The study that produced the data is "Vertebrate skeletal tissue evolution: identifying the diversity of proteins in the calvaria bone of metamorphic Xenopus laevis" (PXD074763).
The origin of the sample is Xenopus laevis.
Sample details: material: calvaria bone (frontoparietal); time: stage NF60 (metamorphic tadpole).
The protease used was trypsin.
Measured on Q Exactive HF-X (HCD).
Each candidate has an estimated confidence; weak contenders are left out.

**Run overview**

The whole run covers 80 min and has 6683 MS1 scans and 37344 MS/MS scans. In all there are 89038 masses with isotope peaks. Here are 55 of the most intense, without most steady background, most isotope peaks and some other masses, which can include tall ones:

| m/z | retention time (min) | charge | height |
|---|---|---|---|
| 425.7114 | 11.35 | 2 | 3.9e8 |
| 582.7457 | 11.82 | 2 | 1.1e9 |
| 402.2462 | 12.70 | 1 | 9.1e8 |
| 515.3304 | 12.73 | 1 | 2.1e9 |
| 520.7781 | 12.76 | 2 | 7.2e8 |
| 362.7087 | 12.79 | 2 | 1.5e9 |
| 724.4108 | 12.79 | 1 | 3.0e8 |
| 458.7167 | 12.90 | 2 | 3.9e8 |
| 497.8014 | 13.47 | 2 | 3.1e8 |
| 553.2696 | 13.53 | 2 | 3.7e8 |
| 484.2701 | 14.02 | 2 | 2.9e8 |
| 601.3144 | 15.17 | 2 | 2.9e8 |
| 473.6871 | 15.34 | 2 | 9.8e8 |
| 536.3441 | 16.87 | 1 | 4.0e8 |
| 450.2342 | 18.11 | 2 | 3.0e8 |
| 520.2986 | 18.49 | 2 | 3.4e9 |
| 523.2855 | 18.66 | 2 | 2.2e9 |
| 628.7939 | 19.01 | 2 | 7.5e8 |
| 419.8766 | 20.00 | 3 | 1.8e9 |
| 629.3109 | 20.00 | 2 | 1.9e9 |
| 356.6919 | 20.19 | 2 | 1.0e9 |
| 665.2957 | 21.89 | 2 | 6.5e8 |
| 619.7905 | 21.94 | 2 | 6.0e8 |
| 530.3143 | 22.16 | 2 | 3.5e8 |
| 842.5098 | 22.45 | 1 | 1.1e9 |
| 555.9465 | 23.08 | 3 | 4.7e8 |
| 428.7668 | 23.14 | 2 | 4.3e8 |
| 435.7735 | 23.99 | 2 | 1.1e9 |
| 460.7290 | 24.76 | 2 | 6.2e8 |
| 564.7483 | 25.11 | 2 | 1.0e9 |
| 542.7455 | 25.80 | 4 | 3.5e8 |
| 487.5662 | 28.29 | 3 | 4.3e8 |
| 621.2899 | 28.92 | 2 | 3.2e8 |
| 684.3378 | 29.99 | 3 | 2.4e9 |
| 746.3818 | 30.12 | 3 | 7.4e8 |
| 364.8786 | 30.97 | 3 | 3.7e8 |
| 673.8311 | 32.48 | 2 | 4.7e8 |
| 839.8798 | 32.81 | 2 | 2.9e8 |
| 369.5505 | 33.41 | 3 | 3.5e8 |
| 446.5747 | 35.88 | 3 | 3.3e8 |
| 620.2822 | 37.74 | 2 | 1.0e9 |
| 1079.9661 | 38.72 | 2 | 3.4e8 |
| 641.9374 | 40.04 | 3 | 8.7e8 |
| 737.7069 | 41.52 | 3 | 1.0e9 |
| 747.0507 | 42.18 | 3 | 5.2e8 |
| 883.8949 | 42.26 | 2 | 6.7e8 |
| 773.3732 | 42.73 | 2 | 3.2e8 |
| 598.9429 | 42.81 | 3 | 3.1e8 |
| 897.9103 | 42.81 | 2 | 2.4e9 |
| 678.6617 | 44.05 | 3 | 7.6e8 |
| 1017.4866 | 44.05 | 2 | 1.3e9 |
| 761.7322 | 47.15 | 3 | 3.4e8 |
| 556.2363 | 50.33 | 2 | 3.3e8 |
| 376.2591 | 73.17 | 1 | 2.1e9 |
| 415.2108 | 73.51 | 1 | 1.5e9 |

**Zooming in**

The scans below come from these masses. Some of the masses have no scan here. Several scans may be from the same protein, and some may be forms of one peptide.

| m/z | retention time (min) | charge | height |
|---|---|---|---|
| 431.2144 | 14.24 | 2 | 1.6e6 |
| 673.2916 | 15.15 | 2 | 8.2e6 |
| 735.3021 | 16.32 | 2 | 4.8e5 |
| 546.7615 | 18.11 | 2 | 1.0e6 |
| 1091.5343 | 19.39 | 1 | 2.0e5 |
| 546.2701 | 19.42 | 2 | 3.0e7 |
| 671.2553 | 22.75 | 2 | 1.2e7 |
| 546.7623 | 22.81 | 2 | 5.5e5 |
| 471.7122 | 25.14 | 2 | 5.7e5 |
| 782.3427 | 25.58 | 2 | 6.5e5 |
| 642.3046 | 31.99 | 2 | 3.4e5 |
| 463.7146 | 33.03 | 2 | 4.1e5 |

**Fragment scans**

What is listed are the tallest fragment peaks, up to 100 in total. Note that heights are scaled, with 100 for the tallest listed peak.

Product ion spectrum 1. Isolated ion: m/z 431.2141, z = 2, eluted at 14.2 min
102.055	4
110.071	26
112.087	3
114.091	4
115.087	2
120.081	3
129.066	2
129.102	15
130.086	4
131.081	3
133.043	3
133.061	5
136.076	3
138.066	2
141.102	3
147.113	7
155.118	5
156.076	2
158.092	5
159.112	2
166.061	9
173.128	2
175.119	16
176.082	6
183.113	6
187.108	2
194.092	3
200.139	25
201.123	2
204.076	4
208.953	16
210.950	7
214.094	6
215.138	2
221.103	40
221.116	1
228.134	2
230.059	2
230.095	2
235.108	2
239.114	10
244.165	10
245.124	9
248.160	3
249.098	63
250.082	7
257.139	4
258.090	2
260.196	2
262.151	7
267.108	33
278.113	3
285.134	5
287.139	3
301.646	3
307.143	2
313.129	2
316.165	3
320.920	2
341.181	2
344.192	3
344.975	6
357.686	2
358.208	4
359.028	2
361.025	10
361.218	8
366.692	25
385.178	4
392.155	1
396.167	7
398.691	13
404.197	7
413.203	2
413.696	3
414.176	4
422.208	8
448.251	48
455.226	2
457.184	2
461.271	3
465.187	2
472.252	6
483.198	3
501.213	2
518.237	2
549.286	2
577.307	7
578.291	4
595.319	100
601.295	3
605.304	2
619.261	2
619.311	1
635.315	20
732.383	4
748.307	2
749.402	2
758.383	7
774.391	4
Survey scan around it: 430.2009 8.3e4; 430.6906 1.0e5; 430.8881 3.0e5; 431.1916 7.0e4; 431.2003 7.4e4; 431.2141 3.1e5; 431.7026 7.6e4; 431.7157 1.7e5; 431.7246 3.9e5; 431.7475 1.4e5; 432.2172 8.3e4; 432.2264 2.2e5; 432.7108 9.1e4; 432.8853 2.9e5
Putative peptide: EHFSVSR, 0.99
Source protein: Uncharacterized protein (XELAEV_18005805mg, A0A974I303)
Annotation: 102.06 a1, 110.07 immonium H, 112.09 immonium R-NH3, 120.08 immonium F, 158.09 y1-NH3, 159.11 int(SV-CO), 175.12 y1, 187.11 int(SV), 235.11 int(FS), 239.11 a2, 245.12 y2-NH3, 249.10 b2-H2O, 257.14 int(HF-CO), 262.15 y2, 267.11 b2, 285.13 int(HF), 344.19 y3-NH3, 357.69 y6-H2O++, 361.22 y3, 366.69 y6++, 396.17 b3-H2O, 414.18 b3, 422.21 p-H2O++, 448.25 y4, 483.20 b4-H2O, 501.21 b4, 577.31 y5-H2O, 578.29 y5-NH3, 595.32 y5, 732.38 y6

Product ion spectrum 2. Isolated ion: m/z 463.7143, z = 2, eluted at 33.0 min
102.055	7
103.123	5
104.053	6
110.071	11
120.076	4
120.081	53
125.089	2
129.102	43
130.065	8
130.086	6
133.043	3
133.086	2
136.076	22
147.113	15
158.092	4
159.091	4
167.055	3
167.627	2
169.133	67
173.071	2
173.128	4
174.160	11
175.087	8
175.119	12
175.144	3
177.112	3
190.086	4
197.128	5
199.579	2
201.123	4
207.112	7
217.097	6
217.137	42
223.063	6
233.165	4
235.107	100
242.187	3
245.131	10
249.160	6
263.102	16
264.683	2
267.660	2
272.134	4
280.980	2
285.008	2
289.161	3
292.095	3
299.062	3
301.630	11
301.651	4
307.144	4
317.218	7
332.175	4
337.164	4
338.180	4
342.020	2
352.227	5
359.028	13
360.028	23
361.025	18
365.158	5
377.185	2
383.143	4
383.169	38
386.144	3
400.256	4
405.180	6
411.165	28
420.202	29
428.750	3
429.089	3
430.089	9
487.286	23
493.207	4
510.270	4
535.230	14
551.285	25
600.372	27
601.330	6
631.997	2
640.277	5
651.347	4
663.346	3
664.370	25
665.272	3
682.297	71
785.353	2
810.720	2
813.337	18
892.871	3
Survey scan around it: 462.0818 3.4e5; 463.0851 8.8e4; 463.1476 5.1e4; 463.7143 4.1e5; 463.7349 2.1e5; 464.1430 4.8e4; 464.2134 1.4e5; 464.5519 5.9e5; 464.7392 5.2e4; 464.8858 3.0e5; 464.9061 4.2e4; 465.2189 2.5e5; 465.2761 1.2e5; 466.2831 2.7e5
Putative peptide: LMFDMNR, 0.98
Source protein: Uncharacterized protein (XELAEV_18005805mg, A0A974I303)
Annotation: 104.05 immonium M, 120.08 immonium F, 158.09 y1-NH3, 175.12 y1, 217.14 a2, 245.13 b2, 272.13 y2-NH3, 289.16 y2, 420.20 y3, 535.23 y4, 665.27 y5-NH3, 682.30 y5, 813.34 y6

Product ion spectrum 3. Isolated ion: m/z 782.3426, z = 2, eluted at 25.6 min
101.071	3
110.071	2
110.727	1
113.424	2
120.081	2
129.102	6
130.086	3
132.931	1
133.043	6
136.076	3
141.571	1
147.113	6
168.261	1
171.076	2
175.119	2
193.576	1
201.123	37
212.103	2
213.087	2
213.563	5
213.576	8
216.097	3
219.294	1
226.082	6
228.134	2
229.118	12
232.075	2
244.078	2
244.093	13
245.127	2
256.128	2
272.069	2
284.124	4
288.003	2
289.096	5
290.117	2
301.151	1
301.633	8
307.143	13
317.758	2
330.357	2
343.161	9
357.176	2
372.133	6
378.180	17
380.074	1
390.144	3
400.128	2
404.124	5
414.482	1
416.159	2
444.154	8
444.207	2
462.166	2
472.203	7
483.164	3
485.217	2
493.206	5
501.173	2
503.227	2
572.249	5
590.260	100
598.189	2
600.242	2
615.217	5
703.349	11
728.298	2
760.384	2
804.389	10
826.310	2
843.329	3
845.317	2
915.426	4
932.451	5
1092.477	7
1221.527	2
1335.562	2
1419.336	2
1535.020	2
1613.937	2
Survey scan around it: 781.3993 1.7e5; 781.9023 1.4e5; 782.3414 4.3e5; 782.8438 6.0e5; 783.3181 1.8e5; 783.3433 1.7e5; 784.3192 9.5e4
Putative peptide: DINEC(cam)QTIPDAC(cam)K, 0.99
Source protein: EGF-containing fibulin-like extracellular matrix protein 2 isoform X2 (efemp2.L, A0A8J1MVQ8)
Annotation: 101.07 immonium Q, 129.10 y1-H2O, 130.09 y1-NH3, 133.04 immonium C(cam), 147.11 y1, 201.12 a2, 213.09 int(PD), 216.10 int(NE-CO), 226.08 int(NE-H2O), 228.13 int(IN), 229.12 b2, 232.08 int(AC(cam)), 244.09 int(NE), 284.12 int(PDA), 289.10 int(C(cam)Q), 290.12 y2-NH3, 307.14 y2, 343.16 b3, 357.18 int(INE), 372.13 int(C(cam)QT-H2O), 378.18 y3, 390.14 int(C(cam)QT), 404.12 int(NEC(cam)), 444.15 int(PDAC(cam)), 444.21 a4, 472.20 b4, 493.21 y4, 503.23 int(C(cam)QTI), 572.25 y5-H2O, 590.26 y5, 703.35 y6, 804.39 y7, 843.33 b7-H2O, 915.43 y8-NH3, 932.45 y8, 1092.48 y9, 1221.53 y10, 1335.56 y11

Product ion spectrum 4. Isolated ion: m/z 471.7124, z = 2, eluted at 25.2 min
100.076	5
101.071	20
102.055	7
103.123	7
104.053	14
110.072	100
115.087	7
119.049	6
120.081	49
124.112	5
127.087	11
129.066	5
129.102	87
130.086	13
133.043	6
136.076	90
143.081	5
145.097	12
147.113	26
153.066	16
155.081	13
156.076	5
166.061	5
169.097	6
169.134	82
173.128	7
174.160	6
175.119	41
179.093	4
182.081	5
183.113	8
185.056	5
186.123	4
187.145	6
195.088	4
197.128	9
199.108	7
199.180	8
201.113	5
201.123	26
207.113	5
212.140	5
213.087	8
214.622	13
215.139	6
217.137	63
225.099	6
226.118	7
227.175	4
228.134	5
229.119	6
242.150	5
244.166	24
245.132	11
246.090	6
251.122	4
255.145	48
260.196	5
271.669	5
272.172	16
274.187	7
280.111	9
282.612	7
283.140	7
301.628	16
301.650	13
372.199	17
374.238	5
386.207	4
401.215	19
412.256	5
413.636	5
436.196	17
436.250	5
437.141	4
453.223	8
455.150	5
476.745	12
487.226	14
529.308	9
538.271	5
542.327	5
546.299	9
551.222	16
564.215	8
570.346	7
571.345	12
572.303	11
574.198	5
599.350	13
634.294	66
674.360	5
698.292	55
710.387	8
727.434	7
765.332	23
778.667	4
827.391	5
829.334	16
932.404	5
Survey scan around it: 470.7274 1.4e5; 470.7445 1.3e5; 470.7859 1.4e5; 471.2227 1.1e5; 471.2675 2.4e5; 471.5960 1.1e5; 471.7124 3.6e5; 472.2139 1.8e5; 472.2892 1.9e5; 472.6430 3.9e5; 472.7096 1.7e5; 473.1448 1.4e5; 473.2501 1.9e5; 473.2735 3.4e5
Relative to scan 2, the neutral mass is about 16.00 Da heavier. The peaks in common include that scan's b2 and y1. Moved by the same mass: scan 2's y3 to 436.20, y4 to 551.22, y5 to 698.29, y6 to 829.33.
Putative peptide: LMFDM(ox)NR, 0.80
Source protein: Uncharacterized protein (XELAEV_18005805mg, A0A974I303), if the peptide is right
Annotation: 104.05 immonium M, 120.08 immonium F, 175.12 y1, 217.14 a2, 245.13 b2, 372.20 y3-CH4SO, 436.20 y3, 487.23 y4-CH4SO, 551.22 y4, 634.29 y5-CH4SO, 698.29 y5, 765.33 y6-CH4SO, 829.33 y6

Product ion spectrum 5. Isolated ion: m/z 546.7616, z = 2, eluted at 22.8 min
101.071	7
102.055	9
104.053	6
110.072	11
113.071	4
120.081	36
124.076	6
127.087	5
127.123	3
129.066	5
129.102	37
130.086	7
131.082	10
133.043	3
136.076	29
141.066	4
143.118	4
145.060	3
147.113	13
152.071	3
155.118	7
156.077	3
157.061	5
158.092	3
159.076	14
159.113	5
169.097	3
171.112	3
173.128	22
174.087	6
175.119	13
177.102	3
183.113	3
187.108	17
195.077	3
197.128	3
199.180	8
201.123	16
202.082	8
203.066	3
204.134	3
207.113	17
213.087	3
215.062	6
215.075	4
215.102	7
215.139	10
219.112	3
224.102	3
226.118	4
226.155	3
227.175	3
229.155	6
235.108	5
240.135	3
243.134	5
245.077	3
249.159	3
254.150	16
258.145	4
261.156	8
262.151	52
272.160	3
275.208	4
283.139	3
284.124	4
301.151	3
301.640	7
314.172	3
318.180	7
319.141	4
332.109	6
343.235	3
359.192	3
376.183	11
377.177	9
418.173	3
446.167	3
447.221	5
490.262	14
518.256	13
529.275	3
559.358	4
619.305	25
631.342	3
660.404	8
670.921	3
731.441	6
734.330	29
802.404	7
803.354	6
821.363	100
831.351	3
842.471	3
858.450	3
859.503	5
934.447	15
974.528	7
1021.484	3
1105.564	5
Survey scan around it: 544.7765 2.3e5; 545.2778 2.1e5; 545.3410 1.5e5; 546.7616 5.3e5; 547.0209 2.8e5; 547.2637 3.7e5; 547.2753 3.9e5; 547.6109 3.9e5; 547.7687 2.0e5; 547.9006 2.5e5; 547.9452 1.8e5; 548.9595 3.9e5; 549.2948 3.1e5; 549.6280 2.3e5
Putative peptide: ASISN(deam)EIDSR, 0.99
Source protein: Uncharacterized protein (XELAEV_18005805mg, A0A974I303)
Annotation: 102.06 immonium E, 131.08 a2, 141.07 b2-H2O, 158.09 y1-NH3, 159.08 b2, 175.12 y1, 254.15 b3-H2O, 262.15 y2, 272.16 b3, 301.15 y5-H2O++, 301.64 y5-NH3++, 332.11 int(SN(deam)E), 359.19 b4, 377.18 y3, 490.26 y4, 619.31 y5, 734.33 y6, 803.35 y7-H2O, 821.36 y7, 934.45 y8, 1021.48 y9

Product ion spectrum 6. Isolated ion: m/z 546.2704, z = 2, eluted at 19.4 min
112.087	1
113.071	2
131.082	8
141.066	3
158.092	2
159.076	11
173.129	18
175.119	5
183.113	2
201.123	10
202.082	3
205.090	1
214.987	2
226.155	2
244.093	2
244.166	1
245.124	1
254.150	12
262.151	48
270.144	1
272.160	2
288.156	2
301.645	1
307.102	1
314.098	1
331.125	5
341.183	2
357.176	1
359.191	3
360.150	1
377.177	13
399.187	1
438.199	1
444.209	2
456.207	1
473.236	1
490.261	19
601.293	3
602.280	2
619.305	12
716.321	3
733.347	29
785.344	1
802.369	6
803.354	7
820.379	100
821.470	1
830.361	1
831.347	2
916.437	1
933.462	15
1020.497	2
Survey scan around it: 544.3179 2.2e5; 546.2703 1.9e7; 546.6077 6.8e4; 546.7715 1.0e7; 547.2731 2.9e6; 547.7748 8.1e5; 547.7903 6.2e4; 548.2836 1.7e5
Relative to scan 5, the neutral mass is about 0.98 Da lighter. Shared peaks include scan 5's b2, b3, b4, y1, y2, y3, y4 and y5. Shifted by that mass: that scan's y6 to 733.35, y7 to 820.38, y8 to 933.46, y9 to 1020.50.
Putative peptide: ASISNEIDSR, 0.99
Source protein: Uncharacterized protein (XELAEV_18005805mg, A0A974I303)
Annotation: 112.09 immonium R-NH3, 131.08 a2, 141.07 b2-H2O, 158.09 y1-NH3, 159.08 b2, 173.13 int(SI-CO), 175.12 y1, 183.11 int(SI-H2O), 201.12 int(SI), 202.08 int(SN), 244.09 int(NE), 244.17 a3, 245.12 y2-NH3, 254.15 b3-H2O, 262.15 y2, 270.14 int(SIS-H2O), 272.16 b3, 288.16 int(SIS), 301.65 y5-NH3++, 331.13 int(SNE), 341.18 b4-H2O, 357.18 int(NEI), 359.19 b4, 360.15 y3-NH3, 377.18 y3, 444.21 int(ISNE), 456.21 b5-NH3, 473.24 b5, 490.26 y4, 601.29 y5-H2O, 602.28 b6, 619.31 y5, 716.32 y6-NH3, 733.35 y6, 802.37 y7-H2O, 803.35 y7-NH3, 820.38 y7, 916.44 y8-NH3, 933.46 y8, 1020.50 y9

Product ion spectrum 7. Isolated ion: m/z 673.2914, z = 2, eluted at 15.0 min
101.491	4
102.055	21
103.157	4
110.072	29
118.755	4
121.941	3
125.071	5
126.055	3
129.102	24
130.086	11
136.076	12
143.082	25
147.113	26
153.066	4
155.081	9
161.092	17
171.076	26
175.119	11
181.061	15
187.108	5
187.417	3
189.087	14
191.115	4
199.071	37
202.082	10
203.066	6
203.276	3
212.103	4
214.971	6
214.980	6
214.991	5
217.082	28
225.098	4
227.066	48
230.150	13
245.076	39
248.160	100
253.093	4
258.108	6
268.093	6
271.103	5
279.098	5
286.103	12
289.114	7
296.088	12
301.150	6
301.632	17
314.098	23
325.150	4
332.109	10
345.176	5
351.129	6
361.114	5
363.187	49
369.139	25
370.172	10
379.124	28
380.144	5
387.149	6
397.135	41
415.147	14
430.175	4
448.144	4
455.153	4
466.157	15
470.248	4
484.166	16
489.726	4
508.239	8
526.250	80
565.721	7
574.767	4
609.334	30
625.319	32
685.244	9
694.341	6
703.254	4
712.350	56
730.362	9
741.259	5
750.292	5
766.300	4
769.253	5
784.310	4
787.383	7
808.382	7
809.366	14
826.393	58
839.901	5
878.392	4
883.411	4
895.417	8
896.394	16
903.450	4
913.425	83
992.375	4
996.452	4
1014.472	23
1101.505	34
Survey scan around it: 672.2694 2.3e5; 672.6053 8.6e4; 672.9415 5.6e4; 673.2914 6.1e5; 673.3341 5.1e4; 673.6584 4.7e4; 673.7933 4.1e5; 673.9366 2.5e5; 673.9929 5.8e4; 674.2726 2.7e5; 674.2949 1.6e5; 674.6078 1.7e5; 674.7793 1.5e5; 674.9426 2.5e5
Putative peptide: EDSTSNSVYDTK, 0.99
Source protein: Uncharacterized protein (XELAEV_18005805mg, A0A974I303)
Annotation: 102.06 a1, 129.10 y1-H2O, 130.09 y1-NH3, 136.08 immonium Y, 147.11 y1, 161.09 int(ST-CO), 171.08 int(ST-H2O), 187.11 int(SV), 189.09 int(ST), 202.08 int(SN), 203.07 int(DS), 217.08 a2, 227.07 b2-H2O, 230.15 y2-H2O, 245.08 b2, 248.16 y2, 271.10 int(SNS-H2O), 279.10 int(YD), 289.11 int(SNS), 301.15 int(NSV), 314.10 b3-H2O, 332.11 b3, 345.18 y3-H2O, 363.19 y3, 380.14 int(YDT), 415.15 b4-H2O, 508.24 y4-H2O, 526.25 y4, 625.32 y5, 694.34 y6-H2O, 703.25 b7-H2O, 712.35 y6, 808.38 y7-H2O, 809.37 y7-NH3, 826.39 y7, 895.42 y8-H2O, 896.39 y8-NH3, 913.43 y8, 1014.47 y9, 1101.51 y10

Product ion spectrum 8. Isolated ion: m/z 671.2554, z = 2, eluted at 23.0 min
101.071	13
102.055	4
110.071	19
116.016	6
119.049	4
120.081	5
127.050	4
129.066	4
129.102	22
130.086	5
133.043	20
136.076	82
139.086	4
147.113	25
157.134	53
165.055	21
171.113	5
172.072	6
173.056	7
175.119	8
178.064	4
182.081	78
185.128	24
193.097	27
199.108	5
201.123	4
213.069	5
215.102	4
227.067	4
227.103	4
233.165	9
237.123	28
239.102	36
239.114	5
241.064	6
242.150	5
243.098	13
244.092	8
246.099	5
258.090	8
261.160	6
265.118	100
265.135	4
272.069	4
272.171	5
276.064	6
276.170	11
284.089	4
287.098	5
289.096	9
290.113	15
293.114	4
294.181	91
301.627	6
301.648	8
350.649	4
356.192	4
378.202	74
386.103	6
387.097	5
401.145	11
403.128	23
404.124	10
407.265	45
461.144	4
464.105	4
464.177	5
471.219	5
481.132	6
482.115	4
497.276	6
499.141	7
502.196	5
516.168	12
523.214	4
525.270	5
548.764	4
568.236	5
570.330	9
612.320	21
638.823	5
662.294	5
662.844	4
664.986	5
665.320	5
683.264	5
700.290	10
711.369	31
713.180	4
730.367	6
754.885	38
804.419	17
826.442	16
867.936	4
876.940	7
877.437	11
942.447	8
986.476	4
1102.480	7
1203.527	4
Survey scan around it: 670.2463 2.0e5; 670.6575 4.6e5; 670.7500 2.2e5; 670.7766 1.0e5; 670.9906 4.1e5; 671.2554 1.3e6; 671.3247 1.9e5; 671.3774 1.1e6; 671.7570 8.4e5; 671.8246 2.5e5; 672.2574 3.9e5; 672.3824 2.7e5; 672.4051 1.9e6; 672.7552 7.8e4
Putative peptide: AIGNDNDC(cam)QDGY, 0.99
Source protein: Uncharacterized protein (XELAEV_18005805mg, A0A974I303)
Annotation: 101.07 immonium Q, 133.04 immonium C(cam), 136.08 immonium Y, 157.13 a2, 182.08 y1, 185.13 b2, 239.10 y2, 242.15 b3, 287.10 int(GND), 356.19 b4, 404.12 int(DC(cam)Q), 461.14 int(C(cam)QDG), 464.18 y4-H2O, 471.22 b5, 568.24 b6-NH3, 683.26 b7-NH3, 700.29 b7

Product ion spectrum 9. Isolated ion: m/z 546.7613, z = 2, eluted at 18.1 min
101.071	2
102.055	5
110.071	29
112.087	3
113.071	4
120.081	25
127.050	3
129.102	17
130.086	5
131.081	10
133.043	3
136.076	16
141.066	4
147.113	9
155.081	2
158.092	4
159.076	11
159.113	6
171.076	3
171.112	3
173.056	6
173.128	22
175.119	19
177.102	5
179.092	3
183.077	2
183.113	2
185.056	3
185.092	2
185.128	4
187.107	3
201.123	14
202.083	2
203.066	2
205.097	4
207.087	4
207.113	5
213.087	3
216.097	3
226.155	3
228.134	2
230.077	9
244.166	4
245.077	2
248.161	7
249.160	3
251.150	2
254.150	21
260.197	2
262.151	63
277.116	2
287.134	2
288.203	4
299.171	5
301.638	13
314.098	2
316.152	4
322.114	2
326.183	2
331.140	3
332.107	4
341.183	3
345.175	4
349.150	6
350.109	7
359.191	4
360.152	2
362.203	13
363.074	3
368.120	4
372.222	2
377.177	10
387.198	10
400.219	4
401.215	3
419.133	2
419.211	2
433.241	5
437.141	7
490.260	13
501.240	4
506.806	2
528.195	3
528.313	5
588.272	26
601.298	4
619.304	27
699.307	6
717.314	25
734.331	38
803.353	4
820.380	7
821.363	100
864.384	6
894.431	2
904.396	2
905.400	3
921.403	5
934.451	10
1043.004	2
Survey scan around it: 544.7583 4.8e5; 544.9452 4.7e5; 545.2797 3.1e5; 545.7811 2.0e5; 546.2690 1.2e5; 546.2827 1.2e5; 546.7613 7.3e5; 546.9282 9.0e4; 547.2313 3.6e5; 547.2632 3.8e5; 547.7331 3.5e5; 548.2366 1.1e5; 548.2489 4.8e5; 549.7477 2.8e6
The same precursor as scan 5, but 5 min earlier. The peaks in common include that scan's y1, y2, y3, y4, y5, y6, y7 and y8.
Putative peptide: ASISN(deam)EIDSR, 0.99
Source protein: Uncharacterized protein (XELAEV_18005805mg, A0A974I303)
Annotation: 102.06 immonium E, 112.09 immonium R-NH3, 131.08 a2, 141.07 b2-H2O, 158.09 y1-NH3, 159.08 b2, 173.13 int(SI-CO), 175.12 y1, 183.11 int(SI-H2O), 185.06 int(SN(deam)-H2O), 201.12 int(SI), 203.07 int(SN(deam)), 244.17 a3, 245.08 int(N(deam)E), 254.15 b3-H2O, 262.15 y2, 314.10 int(SN(deam)E-H2O), 316.15 int(ISN(deam)), 332.11 int(SN(deam)E), 341.18 b4-H2O, 359.19 b4, 360.15 y3-NH3, 377.18 y3, 490.26 y4, 601.30 y5-H2O, 619.30 y5, 734.33 y6, 803.35 y7-H2O, 821.36 y7, 934.45 y8

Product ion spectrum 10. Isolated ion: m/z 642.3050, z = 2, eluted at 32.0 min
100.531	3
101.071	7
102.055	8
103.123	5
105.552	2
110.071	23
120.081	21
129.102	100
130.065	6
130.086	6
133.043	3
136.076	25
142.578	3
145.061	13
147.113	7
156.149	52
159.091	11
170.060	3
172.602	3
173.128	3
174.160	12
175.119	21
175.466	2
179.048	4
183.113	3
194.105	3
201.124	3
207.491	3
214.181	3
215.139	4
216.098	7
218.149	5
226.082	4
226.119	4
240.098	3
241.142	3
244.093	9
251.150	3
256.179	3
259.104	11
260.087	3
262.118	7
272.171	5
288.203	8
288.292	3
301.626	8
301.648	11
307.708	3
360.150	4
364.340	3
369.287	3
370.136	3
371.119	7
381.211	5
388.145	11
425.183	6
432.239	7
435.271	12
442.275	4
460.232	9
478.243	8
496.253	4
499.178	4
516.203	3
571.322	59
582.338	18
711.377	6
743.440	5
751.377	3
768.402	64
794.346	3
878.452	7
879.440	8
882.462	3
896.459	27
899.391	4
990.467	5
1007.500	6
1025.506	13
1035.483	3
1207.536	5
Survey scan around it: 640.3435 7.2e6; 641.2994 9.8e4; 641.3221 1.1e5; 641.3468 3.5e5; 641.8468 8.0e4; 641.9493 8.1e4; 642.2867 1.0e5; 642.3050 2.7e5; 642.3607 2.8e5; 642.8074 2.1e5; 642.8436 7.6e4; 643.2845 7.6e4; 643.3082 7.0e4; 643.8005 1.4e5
Putative peptide: SGNEQGEFFIR, 0.99
Source protein: EGF-containing fibulin-like extracellular matrix protein 2 isoform X2 (efemp2.L, A0A8J1MVQ8)
Annotation: 101.07 immonium Q, 102.06 immonium E, 120.08 immonium F, 145.06 b2, 175.12 y1, 259.10 b3, 288.20 y2, 360.15 a4, 370.14 b4-H2O, 371.12 b4-NH3, 388.15 b4, 435.27 y3, 499.18 b5-NH3, 516.20 b5, 582.34 y4, 711.38 y5, 751.38 y6-NH3, 768.40 y6, 878.45 y7-H2O, 879.44 y7-NH3, 896.46 y7, 1007.50 y8-H2O, 1025.51 y8

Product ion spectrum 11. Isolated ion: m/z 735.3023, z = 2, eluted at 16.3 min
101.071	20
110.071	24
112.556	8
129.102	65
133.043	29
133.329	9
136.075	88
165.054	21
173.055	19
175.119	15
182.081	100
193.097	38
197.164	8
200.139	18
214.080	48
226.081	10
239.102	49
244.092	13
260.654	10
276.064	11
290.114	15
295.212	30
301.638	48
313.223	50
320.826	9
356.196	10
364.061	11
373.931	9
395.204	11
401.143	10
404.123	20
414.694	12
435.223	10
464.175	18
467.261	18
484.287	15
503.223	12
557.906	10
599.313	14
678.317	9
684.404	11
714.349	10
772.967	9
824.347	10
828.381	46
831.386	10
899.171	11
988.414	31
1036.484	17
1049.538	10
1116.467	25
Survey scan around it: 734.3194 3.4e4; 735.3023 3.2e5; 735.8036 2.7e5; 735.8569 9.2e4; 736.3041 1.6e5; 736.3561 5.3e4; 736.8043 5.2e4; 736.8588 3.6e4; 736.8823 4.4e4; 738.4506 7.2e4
Relative to scan 8, the neutral mass is about 128.09 Da heavier. Recurring here: that scan's y1 and y2. Shifted by that mass: scan 8's b2 to 313.22 (b3 here), b4 to 484.29 (b5 here), b5 to 599.31 (b6 here), b7 to 828.38 (b8 here).
Putative peptide: KAIGNDNDC(cam)QDGY, 0.99
Source protein: Uncharacterized protein (XELAEV_18005805mg, A0A974I303)
Annotation: 101.07 immonium Q, 133.04 immonium C(cam), 136.08 immonium Y, 173.06 int(DG), 182.08 y1, 200.14 b2, 239.10 y2, 244.09 int(QD), 276.06 int(DC(cam)), 295.21 b3-H2O, 313.22 b3, 401.14 int(GNDN), 404.12 int(DC(cam)Q), 414.69 b8++, 464.18 y4-H2O, 467.26 b5-NH3, 484.29 b5, 599.31 b6, 828.38 b8, 988.41 b9, 1116.47 b10

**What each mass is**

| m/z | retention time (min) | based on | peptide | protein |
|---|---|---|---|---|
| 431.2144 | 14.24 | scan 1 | EHFSVSR | Uncharacterized protein (A0A974I303) |
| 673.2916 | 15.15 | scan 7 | EDSTSNSVYDTK | Uncharacterized protein (A0A974I303) |
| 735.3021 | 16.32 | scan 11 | KAIGNDNDC(cam)QDGY | Uncharacterized protein (A0A974I303) |
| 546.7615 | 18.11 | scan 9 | ASISN(deam)EIDSR | Uncharacterized protein (A0A974I303) |
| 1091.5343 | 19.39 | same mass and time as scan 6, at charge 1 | ASISNEIDSR | Uncharacterized protein (A0A974I303) |
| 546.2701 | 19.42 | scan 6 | ASISNEIDSR | Uncharacterized protein (A0A974I303) |
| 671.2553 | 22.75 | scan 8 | AIGNDNDC(cam)QDGY | Uncharacterized protein (A0A974I303) |
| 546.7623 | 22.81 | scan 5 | ASISN(deam)EIDSR | Uncharacterized protein (A0A974I303) |
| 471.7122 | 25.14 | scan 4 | LMFDM(ox)NR (uncertain) | Uncharacterized protein (A0A974I303), if the peptide is right |
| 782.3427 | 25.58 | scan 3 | DINEC(cam)QTIPDAC(cam)K | efemp2.L |
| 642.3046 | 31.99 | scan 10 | SGNEQGEFFIR | efemp2.L |
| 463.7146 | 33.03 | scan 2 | LMFDMNR | Uncharacterized protein (A0A974I303) |

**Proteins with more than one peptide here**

- Scans 1, 2, 5, 6, 7, 8, 9 and 11: 6 peptides of Uncharacterized protein (XELAEV_18005805mg, A0A974I303). These scans cover residues 1006-1024, 1059-1068, 1070-1076 and 1078-1090 of its 1090 residues. Scan 4 may belong here too.
- Scans 3 and 10: 2 peptides of EGF-containing fibulin-like extracellular matrix protein 2 isoform X2 (efemp2.L, A0A8J1MVQ8). These scans cover residues 47-59 and 381-391 of its 444 residues.